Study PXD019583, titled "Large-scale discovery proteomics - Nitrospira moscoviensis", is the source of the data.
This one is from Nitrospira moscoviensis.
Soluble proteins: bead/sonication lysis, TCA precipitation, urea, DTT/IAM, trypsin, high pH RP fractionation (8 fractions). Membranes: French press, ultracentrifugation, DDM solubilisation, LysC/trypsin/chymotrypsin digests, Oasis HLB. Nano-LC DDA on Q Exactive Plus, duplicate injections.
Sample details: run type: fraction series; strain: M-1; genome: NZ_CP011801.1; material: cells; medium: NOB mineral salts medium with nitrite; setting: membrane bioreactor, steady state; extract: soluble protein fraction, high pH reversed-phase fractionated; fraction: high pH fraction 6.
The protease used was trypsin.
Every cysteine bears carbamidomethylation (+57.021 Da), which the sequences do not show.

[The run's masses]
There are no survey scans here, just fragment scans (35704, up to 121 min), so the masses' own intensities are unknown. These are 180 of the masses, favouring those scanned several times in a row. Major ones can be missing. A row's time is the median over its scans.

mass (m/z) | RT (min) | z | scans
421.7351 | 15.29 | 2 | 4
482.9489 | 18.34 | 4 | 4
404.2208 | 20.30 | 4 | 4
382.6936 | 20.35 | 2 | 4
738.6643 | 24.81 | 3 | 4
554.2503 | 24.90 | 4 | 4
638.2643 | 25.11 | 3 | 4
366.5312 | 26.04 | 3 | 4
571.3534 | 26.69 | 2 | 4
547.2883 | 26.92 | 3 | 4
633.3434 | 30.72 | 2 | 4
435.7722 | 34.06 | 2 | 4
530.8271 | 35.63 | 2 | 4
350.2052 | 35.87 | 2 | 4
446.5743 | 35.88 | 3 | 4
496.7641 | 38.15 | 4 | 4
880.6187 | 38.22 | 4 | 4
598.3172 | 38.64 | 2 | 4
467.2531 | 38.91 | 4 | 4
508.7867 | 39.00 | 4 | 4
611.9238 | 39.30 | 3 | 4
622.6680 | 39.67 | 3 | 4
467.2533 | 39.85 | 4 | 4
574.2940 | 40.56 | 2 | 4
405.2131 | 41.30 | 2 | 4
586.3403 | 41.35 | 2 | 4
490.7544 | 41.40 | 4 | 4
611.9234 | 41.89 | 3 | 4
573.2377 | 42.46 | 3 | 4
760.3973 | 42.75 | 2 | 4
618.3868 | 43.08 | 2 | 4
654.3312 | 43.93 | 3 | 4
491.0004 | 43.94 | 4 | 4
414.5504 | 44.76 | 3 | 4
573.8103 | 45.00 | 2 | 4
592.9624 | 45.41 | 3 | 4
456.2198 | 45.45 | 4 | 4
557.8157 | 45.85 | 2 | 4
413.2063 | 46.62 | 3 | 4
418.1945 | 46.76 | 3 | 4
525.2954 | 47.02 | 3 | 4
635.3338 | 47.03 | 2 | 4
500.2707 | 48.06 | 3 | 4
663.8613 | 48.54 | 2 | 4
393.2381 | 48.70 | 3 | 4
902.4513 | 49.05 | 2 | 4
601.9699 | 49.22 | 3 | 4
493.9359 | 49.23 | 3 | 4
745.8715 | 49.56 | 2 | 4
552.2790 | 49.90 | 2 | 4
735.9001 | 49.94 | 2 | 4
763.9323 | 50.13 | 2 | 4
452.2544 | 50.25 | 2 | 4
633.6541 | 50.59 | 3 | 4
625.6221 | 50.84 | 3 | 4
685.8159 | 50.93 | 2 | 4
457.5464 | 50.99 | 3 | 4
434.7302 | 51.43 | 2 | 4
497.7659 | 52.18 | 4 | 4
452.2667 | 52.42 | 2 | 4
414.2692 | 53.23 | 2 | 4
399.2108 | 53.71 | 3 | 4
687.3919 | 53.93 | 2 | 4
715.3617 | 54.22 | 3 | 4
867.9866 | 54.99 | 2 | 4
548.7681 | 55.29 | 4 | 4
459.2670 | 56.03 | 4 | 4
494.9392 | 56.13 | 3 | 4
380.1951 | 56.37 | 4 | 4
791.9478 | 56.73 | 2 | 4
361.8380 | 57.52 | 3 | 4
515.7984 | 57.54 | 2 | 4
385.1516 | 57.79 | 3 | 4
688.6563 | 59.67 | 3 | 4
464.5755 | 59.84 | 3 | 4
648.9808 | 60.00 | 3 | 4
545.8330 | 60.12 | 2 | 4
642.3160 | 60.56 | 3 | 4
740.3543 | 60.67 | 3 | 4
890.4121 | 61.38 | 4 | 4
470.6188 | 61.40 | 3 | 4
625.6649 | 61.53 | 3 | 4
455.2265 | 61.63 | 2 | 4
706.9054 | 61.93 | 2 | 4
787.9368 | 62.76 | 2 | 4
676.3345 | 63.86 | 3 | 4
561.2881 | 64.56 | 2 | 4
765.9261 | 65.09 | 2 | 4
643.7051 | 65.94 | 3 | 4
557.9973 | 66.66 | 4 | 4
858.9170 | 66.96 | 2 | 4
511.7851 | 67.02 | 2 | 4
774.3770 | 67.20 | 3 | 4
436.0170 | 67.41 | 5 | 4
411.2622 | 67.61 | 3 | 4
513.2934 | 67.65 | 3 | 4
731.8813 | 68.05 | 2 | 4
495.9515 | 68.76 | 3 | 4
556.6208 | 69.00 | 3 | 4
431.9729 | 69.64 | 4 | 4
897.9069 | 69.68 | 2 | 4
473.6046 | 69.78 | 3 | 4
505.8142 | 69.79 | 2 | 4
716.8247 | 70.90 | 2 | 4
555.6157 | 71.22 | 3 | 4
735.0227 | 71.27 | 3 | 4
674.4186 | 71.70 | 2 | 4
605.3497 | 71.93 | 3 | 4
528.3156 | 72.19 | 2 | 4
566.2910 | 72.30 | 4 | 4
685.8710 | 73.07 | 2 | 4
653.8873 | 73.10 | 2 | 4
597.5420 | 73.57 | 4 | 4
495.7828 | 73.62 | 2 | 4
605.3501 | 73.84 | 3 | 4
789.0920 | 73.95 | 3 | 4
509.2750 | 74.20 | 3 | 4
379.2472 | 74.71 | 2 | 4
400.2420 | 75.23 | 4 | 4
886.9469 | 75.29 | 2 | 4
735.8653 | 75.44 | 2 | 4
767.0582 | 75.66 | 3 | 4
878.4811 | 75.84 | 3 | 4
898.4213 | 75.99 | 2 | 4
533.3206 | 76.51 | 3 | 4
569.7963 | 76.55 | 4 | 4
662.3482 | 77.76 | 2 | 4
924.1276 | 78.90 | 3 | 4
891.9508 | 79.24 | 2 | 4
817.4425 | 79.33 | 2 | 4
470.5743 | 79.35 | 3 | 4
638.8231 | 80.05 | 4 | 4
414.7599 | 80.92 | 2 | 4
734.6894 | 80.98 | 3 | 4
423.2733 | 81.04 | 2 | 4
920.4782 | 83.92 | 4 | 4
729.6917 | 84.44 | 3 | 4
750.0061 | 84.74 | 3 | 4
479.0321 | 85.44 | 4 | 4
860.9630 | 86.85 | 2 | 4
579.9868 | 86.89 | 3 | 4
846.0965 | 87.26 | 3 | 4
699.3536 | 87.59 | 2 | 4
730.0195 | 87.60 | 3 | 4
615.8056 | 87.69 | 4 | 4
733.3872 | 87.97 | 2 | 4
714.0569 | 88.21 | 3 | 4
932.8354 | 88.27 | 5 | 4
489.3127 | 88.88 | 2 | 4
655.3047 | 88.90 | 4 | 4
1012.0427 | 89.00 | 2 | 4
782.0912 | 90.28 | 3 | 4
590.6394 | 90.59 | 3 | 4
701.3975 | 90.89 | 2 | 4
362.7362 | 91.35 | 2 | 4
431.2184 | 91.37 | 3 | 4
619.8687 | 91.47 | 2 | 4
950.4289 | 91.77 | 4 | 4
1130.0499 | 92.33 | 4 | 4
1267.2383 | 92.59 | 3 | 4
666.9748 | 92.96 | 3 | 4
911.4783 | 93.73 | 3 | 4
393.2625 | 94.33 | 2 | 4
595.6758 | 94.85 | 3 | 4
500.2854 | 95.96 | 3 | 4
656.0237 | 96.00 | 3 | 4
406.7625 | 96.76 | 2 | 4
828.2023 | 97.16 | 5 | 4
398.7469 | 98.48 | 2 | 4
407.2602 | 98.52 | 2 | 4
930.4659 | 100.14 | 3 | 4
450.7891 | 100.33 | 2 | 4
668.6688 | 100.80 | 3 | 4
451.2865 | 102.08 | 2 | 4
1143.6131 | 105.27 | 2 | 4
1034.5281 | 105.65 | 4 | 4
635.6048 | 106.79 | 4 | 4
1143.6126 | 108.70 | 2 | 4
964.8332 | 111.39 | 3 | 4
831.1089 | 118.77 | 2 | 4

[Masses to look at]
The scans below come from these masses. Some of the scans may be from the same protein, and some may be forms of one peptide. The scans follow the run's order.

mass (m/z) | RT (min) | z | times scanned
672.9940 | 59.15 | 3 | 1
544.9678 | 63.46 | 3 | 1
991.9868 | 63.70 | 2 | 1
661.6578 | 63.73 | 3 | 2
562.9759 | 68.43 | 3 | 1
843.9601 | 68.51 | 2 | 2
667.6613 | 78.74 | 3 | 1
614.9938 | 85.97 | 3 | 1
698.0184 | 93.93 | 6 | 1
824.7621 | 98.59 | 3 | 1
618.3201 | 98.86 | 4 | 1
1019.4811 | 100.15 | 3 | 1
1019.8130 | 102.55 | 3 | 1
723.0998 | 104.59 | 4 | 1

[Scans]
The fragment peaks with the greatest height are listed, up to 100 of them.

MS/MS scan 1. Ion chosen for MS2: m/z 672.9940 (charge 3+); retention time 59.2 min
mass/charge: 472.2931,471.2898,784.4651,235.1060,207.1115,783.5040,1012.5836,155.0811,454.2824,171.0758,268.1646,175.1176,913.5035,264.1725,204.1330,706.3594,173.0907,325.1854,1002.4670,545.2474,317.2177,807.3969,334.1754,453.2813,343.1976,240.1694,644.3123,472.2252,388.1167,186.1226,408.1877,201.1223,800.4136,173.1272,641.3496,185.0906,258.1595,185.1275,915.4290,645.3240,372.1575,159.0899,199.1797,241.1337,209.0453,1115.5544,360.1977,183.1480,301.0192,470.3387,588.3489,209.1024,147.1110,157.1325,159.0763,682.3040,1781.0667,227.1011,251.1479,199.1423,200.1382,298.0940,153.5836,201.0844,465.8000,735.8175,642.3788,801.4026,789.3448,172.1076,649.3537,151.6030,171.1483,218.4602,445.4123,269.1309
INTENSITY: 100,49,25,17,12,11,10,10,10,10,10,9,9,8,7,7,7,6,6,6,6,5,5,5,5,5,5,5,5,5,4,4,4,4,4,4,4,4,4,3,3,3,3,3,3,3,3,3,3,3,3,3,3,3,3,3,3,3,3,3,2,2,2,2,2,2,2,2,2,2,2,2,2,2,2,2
Likeliest peptide: AEQEM[Oxidation]LALLSDGVVHCTK
Confidence in the match: probable, 90%
Ion assignments: 147.1110: y1; 408.1877: y3; 545.2474: y4; 644.3123: y5; 800.4136: y7; 915.4290: y8; 1002.4670: y9; 1115.5544: y10; 201.0844: b2; 789.3448: b7; 173.0907: a2

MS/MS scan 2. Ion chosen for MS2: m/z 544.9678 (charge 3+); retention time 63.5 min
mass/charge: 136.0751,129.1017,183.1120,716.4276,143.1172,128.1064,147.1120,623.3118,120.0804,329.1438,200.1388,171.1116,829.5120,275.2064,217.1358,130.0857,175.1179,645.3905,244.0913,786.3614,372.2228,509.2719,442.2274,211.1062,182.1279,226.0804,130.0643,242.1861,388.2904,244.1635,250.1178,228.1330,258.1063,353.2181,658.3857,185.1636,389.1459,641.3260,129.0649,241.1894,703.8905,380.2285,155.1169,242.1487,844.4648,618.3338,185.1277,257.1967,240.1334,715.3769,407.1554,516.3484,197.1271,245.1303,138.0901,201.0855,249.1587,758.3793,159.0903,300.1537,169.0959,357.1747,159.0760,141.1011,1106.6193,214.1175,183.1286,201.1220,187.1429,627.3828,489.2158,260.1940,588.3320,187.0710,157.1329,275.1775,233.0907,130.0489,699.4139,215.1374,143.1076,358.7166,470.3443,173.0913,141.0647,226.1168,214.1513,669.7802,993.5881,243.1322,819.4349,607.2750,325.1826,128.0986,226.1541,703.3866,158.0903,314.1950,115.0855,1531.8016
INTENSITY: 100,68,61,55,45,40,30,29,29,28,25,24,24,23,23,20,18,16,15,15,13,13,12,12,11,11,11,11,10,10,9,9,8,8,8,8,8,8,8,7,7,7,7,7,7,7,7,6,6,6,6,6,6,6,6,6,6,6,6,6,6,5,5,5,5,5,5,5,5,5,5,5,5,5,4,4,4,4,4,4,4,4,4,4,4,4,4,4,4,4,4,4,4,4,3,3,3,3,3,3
Likeliest peptide: QVGLENYLAEQIKK
Confidence in the match: confident, 99%
Ion assignments: 147.1120: y1; 275.2064: y2; 388.2904: y3; 516.3484: y4; 645.3905: y5; 716.4276: y6; 358.7166: y6++; 829.5120: y7; 1106.6193: y9; 618.3338: y10++; 703.3866: y12++; 228.1330: b2; 641.3260: b6; 129.1017: y1-H2O; 130.0857: y1-NH3; 257.1967: y2-H2O; 627.3828: y5-H2O; 314.1950: y5-H2O++; 211.1062: b2-NH3; 380.2285: b4-H2O; 509.2719: b5-H2O; 623.3118: b6-H2O; 200.1388: a2; 300.1537: internal-GLE; 329.1438: internal-AEQ; 357.1747: internal-LEN; 389.1459: internal-ENY-H2O; 407.1554: internal-ENY; 442.2274: internal-LAEQ; 136.0751: Y immonium

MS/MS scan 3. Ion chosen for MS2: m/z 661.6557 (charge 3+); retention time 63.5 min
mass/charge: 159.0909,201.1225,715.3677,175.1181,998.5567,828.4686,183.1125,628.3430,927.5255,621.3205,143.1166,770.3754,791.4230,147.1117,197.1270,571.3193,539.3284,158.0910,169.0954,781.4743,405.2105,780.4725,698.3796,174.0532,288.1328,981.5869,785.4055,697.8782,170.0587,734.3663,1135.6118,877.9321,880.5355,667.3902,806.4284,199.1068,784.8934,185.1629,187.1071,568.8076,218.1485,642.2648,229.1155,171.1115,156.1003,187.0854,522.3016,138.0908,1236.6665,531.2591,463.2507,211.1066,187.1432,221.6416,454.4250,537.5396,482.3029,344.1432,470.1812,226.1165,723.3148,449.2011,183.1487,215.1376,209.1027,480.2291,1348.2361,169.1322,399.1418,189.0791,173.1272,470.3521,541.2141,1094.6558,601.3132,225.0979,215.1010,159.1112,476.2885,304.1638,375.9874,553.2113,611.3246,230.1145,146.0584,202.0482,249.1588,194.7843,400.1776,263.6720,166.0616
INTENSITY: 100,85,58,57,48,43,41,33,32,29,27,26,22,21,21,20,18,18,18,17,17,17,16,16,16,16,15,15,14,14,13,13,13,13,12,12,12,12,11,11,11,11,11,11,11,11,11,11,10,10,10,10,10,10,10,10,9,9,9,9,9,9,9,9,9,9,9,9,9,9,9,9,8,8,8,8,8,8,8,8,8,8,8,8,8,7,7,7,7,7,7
Likeliest peptide: EVWTACTHAVLSGPALDR
Confidence in the match: probable, 90%
Ion assignments: 175.1181: y1; 571.3193: y5; 628.3430: y6; 715.3677: y7; 828.4686: y8; 927.5255: y9; 998.5567: y10; 1135.6118: y11; 1236.6665: y12; 734.3663: y14++; 784.8934: y15++; 877.9321: y16++; 229.1155: b2; 158.0910: y1-NH3; 611.3246: y6-NH3; 211.1066: b2-H2O; 201.1225: a2; 226.1165: internal-GPA; 399.1418: internal-CTH; 470.1812: internal-ACTH; 159.0909: W immonium

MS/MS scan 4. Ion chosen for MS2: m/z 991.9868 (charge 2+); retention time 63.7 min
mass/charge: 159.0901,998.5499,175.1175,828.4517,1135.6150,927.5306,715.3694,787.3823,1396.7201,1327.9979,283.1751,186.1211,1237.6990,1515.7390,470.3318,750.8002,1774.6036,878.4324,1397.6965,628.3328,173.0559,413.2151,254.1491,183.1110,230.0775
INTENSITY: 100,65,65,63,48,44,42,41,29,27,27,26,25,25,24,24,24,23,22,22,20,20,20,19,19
Same neutral mass as scan 3, at another charge and at about the same time. The peaks in common include that scan's y1, y6, y7, y8, y9, y10 and y11.
Likeliest peptide: EVWTACTHAVLSGPALDR
Confidence in the match: probable, 90%
Ion assignments: 175.1175: y1; 628.3328: y6; 715.3694: y7; 828.4517: y8; 927.5306: y9; 998.5499: y10; 1135.6150: y11; 1396.7201: y13; 159.0901: W immonium

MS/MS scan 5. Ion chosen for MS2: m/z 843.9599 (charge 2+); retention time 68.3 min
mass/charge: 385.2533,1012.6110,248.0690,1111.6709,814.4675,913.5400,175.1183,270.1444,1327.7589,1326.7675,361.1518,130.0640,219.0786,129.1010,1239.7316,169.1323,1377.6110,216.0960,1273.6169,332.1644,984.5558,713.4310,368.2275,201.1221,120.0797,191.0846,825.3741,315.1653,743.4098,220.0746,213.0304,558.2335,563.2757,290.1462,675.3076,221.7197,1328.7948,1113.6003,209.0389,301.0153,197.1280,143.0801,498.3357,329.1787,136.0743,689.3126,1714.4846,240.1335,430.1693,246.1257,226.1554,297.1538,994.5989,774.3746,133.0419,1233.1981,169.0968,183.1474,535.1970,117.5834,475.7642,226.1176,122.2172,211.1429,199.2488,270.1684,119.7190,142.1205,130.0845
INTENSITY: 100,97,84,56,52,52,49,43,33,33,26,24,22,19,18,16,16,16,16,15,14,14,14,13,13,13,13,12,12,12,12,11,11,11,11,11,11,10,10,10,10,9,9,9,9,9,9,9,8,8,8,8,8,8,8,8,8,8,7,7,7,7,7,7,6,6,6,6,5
Likeliest peptide: SCISQVVVTNTIPLR
Confidence in the match: confident, 99%
Ion assignments: 175.1183: y1; 385.2533: y3; 498.3357: y4; 713.4310: y6; 814.4675: y7; 913.5400: y8; 1012.6110: y9; 1111.6709: y10; 1239.7316: y11; 1326.7675: y12; 248.0690: b2; 361.1518: b3; 675.3076: b6; 774.3746: b7; 368.2275: y3-NH3; 994.5989: y9-H2O; 430.1693: b4-H2O; 558.2335: b5-H2O; 220.0746: a2; 183.1474: internal-IP-CO; 201.1221: internal-IS; 211.1429: internal-IP; 216.0960: internal-SQ; 297.1538: internal-SQV-H2O; 315.1653: internal-SQV; 329.1787: internal-ISQ; 133.0419: C(cam) immonium

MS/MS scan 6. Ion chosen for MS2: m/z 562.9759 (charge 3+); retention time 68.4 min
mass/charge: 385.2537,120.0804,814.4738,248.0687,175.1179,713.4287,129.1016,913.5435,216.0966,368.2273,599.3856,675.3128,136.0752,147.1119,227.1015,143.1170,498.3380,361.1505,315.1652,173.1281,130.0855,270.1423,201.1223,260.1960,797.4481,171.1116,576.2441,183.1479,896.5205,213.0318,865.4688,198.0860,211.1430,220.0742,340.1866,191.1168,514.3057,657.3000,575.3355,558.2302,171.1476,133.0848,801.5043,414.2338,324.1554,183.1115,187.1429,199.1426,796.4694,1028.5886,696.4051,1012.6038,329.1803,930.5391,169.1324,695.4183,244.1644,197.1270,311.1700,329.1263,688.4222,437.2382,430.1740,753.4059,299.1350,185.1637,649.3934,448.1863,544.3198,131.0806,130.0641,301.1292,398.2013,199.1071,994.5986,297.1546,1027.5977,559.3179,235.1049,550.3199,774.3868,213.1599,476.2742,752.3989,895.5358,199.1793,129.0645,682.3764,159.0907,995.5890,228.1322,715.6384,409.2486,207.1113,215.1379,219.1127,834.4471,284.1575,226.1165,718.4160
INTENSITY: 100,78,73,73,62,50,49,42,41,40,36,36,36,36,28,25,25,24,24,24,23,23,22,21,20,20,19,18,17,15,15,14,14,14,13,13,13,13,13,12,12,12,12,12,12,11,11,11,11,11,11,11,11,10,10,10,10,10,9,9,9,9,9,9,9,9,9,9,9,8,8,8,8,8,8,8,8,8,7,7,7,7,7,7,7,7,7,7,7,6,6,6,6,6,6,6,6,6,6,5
Same neutral mass as scan 5, at another charge and at about the same time. Shared peaks include that scan's b7, y1, y3, y4, y6, y7, y8 and y9.
Likeliest peptide: SCISQVVVTNTIPLR
Confidence in the match: confident, 99%
Ion assignments: 175.1179: y1; 385.2537: y3; 498.3380: y4; 599.3856: y5; 713.4287: y6; 814.4738: y7; 913.5435: y8; 1012.6038: y9; 248.0687: b2; 361.1505: b3; 448.1863: b4; 576.2441: b5; 675.3128: b6; 774.3868: b7; 368.2273: y3-NH3; 695.4183: y6-H2O; 696.4051: y6-NH3; 796.4694: y7-H2O; 797.4481: y7-NH3; 895.5358: y8-H2O; 896.5205: y8-NH3; 994.5986: y9-H2O; 995.5890: y9-NH3; 430.1740: b4-H2O; 558.2302: b5-H2O; 657.3000: b6-H2O; 220.0742: a2; 171.1476: internal-VV-CO; 173.1281: internal-IS-CO; 183.1115: internal-IS-H2O; 183.1479: internal-IP-CO; 187.1429: internal-TI-CO; 197.1270: internal-TI-H2O; 198.0860: internal-SQ-H2O; 199.1426: internal-VV; 201.1223: internal-IS; 211.1430: internal-IP; 215.1379: internal-TI; 216.0966: internal-SQ; 228.1322: internal-QV; 297.1546: internal-SQV-H2O; 311.1700: internal-ISQ-H2O; 315.1652: internal-SQV; 329.1803: internal-ISQ; 414.2338: internal-SQVV

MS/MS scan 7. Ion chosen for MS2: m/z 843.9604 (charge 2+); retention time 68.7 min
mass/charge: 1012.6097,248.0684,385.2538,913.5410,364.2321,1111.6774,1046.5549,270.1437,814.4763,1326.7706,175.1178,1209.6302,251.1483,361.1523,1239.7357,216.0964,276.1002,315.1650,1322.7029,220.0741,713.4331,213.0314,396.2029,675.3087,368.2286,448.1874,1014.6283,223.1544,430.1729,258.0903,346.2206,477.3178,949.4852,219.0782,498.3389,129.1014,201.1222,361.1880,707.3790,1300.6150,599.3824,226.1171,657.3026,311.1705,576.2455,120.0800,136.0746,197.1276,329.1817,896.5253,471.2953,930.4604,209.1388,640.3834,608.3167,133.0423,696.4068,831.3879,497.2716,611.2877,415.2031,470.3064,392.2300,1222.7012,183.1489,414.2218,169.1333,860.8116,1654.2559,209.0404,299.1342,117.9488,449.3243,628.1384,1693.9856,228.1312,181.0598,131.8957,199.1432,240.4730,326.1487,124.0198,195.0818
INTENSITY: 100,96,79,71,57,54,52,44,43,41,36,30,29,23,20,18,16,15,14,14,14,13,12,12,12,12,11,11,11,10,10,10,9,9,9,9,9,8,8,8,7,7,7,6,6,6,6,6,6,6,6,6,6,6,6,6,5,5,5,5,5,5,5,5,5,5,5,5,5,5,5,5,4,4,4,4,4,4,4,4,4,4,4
Same neutral mass as scan 6, at another charge and at about the same time. Shared peaks include scan 6's y1, y3, y4, y5, y6, y7, y8 and y9.
Likeliest peptide: SCISQVVVTNTIPLR
Confidence in the match: confident, 99%
Ion assignments: 175.1178: y1; 385.2538: y3; 498.3389: y4; 599.3824: y5; 713.4331: y6; 814.4763: y7; 913.5410: y8; 1012.6097: y9; 1111.6774: y10; 1239.7357: y11; 1326.7706: y12; 248.0684: b2; 361.1523: b3; 448.1874: b4; 576.2455: b5; 675.3087: b6; 368.2286: y3-NH3; 696.4068: y6-NH3; 1222.7012: y11-NH3; 430.1729: b4-H2O; 657.3026: b6-H2O; 220.0741: a2; 199.1432: internal-VV; 201.1222: internal-IS; 216.0964: internal-SQ; 228.1312: internal-QV; 311.1705: internal-ISQ-H2O; 315.1650: internal-SQV; 329.1817: internal-ISQ; 133.0423: C(cam) immonium
Likely also present: LLHLYPQYVAAIER, charge 2, m/z 843.47; its peaks: 364.2321: b3; 477.3178: b4; 1046.5549: y9; 1322.7029: y11

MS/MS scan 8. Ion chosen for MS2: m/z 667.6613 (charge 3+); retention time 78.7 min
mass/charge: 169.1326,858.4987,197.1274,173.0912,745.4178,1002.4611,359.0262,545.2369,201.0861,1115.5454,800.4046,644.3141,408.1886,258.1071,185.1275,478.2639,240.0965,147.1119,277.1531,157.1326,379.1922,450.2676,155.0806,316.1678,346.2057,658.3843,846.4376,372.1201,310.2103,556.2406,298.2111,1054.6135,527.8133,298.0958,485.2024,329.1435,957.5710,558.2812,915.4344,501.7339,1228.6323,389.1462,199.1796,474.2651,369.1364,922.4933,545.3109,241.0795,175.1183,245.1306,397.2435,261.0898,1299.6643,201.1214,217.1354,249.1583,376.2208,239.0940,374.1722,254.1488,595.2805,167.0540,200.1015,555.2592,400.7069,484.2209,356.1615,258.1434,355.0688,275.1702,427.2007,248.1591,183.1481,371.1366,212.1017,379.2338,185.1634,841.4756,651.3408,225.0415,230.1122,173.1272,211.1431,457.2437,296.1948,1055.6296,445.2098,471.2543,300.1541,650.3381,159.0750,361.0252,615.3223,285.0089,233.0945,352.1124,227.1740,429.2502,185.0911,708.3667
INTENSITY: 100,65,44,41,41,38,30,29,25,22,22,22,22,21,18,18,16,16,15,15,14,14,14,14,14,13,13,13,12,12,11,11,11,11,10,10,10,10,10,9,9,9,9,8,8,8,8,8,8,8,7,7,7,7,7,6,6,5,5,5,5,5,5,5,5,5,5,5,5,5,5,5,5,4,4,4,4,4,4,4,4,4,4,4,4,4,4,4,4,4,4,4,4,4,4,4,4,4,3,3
Relative to scan 1, the neutral mass is about 16.00 Da lighter. Shared peaks include that scan's b2, y1, y3, y5, y7, y8, y9 and y10.
Likeliest peptide: AEQEMLALLSDGVVHCTK
Confidence in the match: confident, 99%
Ion assignments: 147.1119: y1; 248.1591: y2; 408.1886: y3; 644.3141: y5; 800.4046: y7; 400.7069: y7++; 915.4344: y8; 1002.4611: y9; 501.7339: y9++; 1115.5454: y10; 558.2812: y10++; 1228.6323: y11; 1299.6643: y12; 650.3381: y12++; 201.0861: b2; 329.1435: b3; 173.0912: a2; 298.2111: internal-LAL; 316.1678: internal-MLA; 356.1615: internal-EML-H2O; 371.1366: internal-QEM-H2O; 374.1722: internal-EML; 389.1462: internal-QEM; 429.2502: internal-MLAL; 445.2098: internal-EMLA

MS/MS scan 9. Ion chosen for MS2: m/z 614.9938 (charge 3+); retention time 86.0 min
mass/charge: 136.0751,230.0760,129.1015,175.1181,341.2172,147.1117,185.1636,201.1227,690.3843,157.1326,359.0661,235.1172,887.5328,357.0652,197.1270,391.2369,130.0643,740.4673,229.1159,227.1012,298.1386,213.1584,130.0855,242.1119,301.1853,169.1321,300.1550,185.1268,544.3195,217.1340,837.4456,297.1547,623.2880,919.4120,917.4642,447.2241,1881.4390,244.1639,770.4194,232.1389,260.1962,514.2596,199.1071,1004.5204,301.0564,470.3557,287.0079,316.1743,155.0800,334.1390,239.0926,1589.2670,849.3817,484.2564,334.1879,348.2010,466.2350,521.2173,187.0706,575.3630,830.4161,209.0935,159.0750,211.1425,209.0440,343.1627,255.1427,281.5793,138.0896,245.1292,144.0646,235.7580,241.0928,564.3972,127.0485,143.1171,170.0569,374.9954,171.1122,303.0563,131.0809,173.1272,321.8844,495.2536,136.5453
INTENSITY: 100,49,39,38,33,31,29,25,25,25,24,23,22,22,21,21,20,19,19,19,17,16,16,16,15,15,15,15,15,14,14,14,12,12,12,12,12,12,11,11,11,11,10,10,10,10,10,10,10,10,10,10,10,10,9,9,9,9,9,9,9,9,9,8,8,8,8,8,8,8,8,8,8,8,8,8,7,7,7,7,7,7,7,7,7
Likeliest peptide: not identified
Several fragments fit a peptide of similar m/z: LPHPVPEAYFDAIMLK, charge 3, m/z 614.32; its peaks: 147.1117: y1; 211.1425: b2; 260.1962: y2; 348.2010: b3; 391.2369: y3; 575.3630: y5; 690.3843: y6; 770.4194: b7; 1004.5204: b9

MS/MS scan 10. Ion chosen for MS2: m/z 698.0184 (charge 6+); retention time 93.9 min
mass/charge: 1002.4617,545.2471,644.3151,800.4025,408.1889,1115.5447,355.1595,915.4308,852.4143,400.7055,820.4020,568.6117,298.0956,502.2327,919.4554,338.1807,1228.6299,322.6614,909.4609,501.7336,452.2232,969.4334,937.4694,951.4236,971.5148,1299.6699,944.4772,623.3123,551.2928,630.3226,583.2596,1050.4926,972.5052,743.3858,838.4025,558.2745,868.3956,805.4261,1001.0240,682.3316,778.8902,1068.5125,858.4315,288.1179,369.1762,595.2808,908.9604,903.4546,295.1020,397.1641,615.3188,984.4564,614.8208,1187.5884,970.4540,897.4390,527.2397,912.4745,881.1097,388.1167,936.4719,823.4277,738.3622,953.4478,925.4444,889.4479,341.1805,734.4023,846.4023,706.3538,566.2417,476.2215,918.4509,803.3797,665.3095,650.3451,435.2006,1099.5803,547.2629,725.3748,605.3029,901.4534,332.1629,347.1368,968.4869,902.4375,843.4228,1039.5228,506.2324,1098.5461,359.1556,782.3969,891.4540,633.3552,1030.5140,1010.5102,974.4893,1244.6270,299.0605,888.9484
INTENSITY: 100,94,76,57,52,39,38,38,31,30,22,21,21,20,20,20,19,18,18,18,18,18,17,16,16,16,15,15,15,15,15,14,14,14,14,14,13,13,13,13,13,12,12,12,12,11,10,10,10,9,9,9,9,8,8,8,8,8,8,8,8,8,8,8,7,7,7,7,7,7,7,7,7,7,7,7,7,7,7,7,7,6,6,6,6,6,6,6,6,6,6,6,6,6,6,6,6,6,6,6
Against scan 1, the neutral mass is about 2166.11 Da heavier. The peaks in common include that scan's y3, y4, y5, y7, y8, y9 and y10.
Likeliest peptide: MNTVHVGETVPEQFKLDLKAEQEM[Oxidation]LALLSDGVVHCTK
Confidence in the match: probable, 90%
Ion assignments: 408.1889: y3; 545.2471: y4; 644.3151: y5; 322.6614: y5++; 743.3858: y6; 800.4025: y7; 400.7055: y7++; 915.4308: y8; 1002.4617: y9; 501.7336: y9++; 1115.5447: y10; 558.2745: y10++; 1228.6299: y11; 614.8208: y11++; 1299.6699: y12; 650.3451: y12++; 347.1368: b3; 583.2596: b5; 682.3316: b6; 868.3956: b8; 969.4334: b9; 1068.5125: b10; 527.2397: y4-H2O; 725.3748: y6-H2O; 782.3969: y7-H2O; 984.4564: y9-H2O; 566.2417: b5-NH3; 665.3095: b6-NH3; 951.4236: b9-H2O; 476.2215: b9-H2O++; 1050.4926: b10-H2O; 288.1179: internal-GET; 298.0956: internal-HC; 332.1629: internal-M[Oxidation]LA; 338.1807: internal-TVH; 355.1595: internal-PEQ; 359.1556: internal-SDGV; 397.1641: internal-VHC; 452.2232: internal-NTVH; 630.3226: internal-PEQFK; 502.2327: y9++ M+1; 615.3188: y11++ M+1

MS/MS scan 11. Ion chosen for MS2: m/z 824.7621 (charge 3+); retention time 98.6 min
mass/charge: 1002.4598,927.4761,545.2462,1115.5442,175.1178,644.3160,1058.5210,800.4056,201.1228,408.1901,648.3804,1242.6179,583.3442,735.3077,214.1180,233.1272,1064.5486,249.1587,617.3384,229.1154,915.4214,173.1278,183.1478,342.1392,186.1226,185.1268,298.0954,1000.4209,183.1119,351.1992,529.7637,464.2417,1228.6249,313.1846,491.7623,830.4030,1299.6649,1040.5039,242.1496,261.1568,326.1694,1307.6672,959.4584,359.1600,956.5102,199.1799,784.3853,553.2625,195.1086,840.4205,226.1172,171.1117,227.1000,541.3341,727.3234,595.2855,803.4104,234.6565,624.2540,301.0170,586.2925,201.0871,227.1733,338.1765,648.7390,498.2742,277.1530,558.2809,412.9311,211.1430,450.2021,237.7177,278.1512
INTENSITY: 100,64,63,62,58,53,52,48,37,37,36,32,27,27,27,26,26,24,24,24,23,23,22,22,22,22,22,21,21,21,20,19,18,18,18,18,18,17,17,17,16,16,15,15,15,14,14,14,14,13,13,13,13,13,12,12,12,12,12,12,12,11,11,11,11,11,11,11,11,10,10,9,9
Likeliest peptide: LDLKAEQEMLALLSDGVVHCTK at M+2
Confidence in the match: confident, 99%
Ion assignments: 408.1901: y3; 545.2462: y4; 644.3160: y5; 800.4056: y7; 915.4214: y8; 1002.4598: y9; 1115.5442: y10; 558.2809: y10++; 1228.6249: y11; 1299.6649: y12; 229.1154: b2; 541.3341: b5; 927.4761: b8; 464.2417: b8++; 1058.5210: b9; 529.7637: b9++; 1242.6179: b11; 1040.5039: b9-H2O; 201.1228: a2; 185.1268: internal-LA; 199.1799: internal-LL-CO; 201.0871: internal-AE; 227.1733: internal-LL; 298.0954: internal-HC

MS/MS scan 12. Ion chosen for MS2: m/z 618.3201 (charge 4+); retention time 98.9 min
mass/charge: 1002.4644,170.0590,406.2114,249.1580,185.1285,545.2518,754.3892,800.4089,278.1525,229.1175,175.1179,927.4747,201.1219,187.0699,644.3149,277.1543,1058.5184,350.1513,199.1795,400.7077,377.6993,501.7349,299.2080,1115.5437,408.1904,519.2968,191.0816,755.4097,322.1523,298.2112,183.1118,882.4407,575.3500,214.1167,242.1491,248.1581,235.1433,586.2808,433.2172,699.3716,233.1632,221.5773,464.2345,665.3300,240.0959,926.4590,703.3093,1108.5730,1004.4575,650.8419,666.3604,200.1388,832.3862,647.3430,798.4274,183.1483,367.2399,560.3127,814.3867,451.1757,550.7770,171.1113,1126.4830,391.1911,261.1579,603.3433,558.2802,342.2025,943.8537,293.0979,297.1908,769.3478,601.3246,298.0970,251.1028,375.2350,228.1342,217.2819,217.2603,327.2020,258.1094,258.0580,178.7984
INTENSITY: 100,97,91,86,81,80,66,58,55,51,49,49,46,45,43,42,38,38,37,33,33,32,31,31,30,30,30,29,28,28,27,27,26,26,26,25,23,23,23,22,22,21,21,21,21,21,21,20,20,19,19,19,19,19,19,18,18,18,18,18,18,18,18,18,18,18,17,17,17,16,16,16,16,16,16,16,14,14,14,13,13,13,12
Compared with scan 8, the neutral mass is about 469.29 Da heavier. The peaks in common include that scan's y3, y5, y7, y7++, y9, y9++, y10 and y10++. Shifted by that mass: that scan's b3 to 798.4274 (b7 here).
Likeliest peptide: LDLKAEQEMLALLSDGVVHCTK
Confidence in the match: confident, 99%
Ion assignments: 248.1581: y2; 408.1904: y3; 545.2518: y4; 644.3149: y5; 800.4089: y7; 400.7077: y7++; 1002.4644: y9; 501.7349: y9++; 1115.5437: y10; 558.2802: y10++; 229.1175: b2; 342.2025: b3; 798.4274: b7; 927.4747: b8; 464.2345: b8++; 1058.5184: b9; 201.1219: a2; 298.2112: internal-LAL

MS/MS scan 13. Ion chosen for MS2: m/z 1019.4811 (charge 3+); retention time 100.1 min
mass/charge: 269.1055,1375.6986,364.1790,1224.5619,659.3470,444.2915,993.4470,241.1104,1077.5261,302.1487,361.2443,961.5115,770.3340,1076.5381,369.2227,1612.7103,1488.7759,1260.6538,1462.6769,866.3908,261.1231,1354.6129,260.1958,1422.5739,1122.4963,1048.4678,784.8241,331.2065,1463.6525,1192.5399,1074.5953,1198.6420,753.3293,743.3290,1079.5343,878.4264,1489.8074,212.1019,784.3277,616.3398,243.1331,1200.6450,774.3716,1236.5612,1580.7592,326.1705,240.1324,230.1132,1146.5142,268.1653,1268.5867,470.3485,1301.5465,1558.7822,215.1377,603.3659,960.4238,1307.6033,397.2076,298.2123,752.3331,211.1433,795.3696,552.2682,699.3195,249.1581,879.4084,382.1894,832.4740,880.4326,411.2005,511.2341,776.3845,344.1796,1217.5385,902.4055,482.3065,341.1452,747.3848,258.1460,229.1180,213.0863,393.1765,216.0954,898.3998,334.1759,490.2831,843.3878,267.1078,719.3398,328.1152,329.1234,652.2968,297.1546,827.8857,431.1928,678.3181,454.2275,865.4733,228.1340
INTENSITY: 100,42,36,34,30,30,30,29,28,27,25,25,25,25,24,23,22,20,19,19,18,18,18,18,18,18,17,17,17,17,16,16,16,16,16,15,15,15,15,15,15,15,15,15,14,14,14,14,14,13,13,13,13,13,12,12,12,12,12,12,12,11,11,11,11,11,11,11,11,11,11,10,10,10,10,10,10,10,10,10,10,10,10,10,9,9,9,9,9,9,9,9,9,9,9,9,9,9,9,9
Likeliest peptide: HMLEDM[Oxidation]AKDVDEHIDWIETQLETIK at M+1
Confidence in the match: confident, 99%
Ion assignments: 260.1958: y2; 361.2443: y3; 490.2831: y4; 603.3659: y5; 832.4740: y7; 961.5115: y8; 1074.5953: y9; 1375.6986: y11; 1488.7759: y12; 269.1055: b2; 382.1894: b3; 511.2341: b4; 1301.5465: b11; 784.3277: b13++; 898.3998: b15++; 364.1790: b3-H2O; 241.1104: a2; 326.1705: internal-IET-H2O; 344.1796: internal-IET; 784.8241: b13++ M+1

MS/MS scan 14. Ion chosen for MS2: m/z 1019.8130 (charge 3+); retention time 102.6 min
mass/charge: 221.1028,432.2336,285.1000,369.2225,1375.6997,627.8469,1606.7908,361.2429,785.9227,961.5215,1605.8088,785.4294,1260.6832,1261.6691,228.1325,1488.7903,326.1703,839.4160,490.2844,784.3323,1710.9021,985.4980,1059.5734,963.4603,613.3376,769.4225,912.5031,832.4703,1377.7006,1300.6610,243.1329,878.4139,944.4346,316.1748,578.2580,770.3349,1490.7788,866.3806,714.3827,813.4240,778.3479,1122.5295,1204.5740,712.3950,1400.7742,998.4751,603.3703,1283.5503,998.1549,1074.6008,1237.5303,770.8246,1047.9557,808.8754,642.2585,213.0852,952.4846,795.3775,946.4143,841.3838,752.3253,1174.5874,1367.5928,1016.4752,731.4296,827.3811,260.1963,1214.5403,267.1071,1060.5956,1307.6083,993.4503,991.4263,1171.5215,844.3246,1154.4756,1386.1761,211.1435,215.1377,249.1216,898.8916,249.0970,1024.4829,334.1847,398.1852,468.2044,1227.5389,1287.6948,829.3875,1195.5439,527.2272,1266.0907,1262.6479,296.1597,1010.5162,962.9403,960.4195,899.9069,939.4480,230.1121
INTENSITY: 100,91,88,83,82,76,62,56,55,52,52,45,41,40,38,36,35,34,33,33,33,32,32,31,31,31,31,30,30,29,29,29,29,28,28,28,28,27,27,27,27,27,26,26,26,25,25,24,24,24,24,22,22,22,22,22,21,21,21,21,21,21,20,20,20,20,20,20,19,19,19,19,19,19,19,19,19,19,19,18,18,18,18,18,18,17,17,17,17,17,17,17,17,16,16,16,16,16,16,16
Likeliest peptide: HM[Oxidation]LEDMAKDVDEHIDWIETQLETIK at M+2
Confidence in the match: confident, 98%
Ion assignments: 260.1963: y2; 361.2429: y3; 490.2844: y4; 603.3703: y5; 731.4296: y6; 832.4703: y7; 961.5215: y8; 1074.6008: y9; 1260.6832: y10; 1375.6997: y11; 1488.7903: y12; 813.4240: y13++; 1386.1761: y23++; 285.1000: b2; 398.1852: b3; 527.2272: b4; 642.2585: b5; 844.3246: b7; 784.3323: b13++; 991.4263: b16++; 1047.9557: b17++; 221.1028: b2-CH4SO; 334.1847: b3-CH4SO; 578.2580: b5-CH4SO; 1122.5295: b10-CH4SO; 1283.5503: b11-H2O; 1154.4756: b19-NH3++

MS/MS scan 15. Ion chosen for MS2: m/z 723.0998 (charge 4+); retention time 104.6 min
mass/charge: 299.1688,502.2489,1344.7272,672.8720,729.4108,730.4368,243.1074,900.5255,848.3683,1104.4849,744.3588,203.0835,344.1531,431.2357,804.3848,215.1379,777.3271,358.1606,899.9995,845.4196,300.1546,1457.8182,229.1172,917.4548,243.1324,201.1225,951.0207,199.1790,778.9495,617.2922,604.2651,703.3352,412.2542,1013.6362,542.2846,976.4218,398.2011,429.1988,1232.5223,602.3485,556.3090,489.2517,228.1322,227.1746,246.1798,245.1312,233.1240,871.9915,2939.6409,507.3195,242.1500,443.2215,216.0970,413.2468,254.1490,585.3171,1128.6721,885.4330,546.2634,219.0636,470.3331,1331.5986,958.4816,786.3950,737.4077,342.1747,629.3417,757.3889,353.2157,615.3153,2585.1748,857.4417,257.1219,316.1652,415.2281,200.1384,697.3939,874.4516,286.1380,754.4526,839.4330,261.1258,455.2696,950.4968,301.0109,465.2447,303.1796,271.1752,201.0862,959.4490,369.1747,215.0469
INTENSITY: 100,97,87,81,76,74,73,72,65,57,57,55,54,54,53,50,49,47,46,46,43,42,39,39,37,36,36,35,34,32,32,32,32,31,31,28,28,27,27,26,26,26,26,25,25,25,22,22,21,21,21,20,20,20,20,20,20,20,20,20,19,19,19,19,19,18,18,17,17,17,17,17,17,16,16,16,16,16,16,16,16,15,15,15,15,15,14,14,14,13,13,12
Likeliest peptide: NALLLDDMIDTAGTIVQGAQACADQGAR at M+1
Confidence in the match: probable, 90%
Ion assignments: 303.1796: y3; 431.2357: y4; 546.2634: y5; 617.2922: y6; 777.3271: y7; 848.3683: y8; 976.4218: y9; 1104.4849: y11; 1232.5223: y12; 1331.5986: y13; 299.1688: b3; 412.2542: b4; 507.3195: b5-H2O; 271.1752: a3

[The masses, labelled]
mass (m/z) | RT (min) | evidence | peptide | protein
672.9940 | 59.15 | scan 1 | AEQEM[Oxidation]LALLSDGVVHCTK | bfrB
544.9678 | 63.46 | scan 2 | QVGLENYLAEQIKK | bfrB
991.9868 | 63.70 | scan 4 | EVWTACTHAVLSGPALDR | prsA
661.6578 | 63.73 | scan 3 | EVWTACTHAVLSGPALDR | prsA
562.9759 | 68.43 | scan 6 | SCISQVVVTNTIPLR | prsA
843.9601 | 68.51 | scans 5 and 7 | SCISQVVVTNTIPLR | prsA
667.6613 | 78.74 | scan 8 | AEQEMLALLSDGVVHCTK | bfrB
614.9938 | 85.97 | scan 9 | unlabelled | -
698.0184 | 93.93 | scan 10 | MNTVHVGETVPEQFKLDLKAEQEM[Oxidation]LALLSDGVVHCTK | bfrB
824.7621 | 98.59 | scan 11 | LDLKAEQEMLALLSDGVVHCTK at M+2 | bfrB
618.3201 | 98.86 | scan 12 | LDLKAEQEMLALLSDGVVHCTK | bfrB
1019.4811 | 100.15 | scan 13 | HMLEDM[Oxidation]AKDVDEHIDWIETQLETIK at M+1 | bfrB
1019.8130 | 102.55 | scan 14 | HM[Oxidation]LEDMAKDVDEHIDWIETQLETIK at M+2 | bfrB
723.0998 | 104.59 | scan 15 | NALLLDDMIDTAGTIVQGAQACADQGAR at M+1 | prsA

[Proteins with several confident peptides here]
- Scans 1, 2, 8, 10, 11, 12, 13 and 14: 5 peptides of Bacterioferritin (bfrB, A0A0K2G8K8). These scans cover residues 74-110 and 118-156 of its 158 residues.
- Scans 3, 4, 5, 6, 7 and 15: 3 peptides of Ribose-phosphate pyrophosphokinase (prsA, A0A0K2G8Y7). These scans cover residues 214-259 and 263-277 of its 313 residues.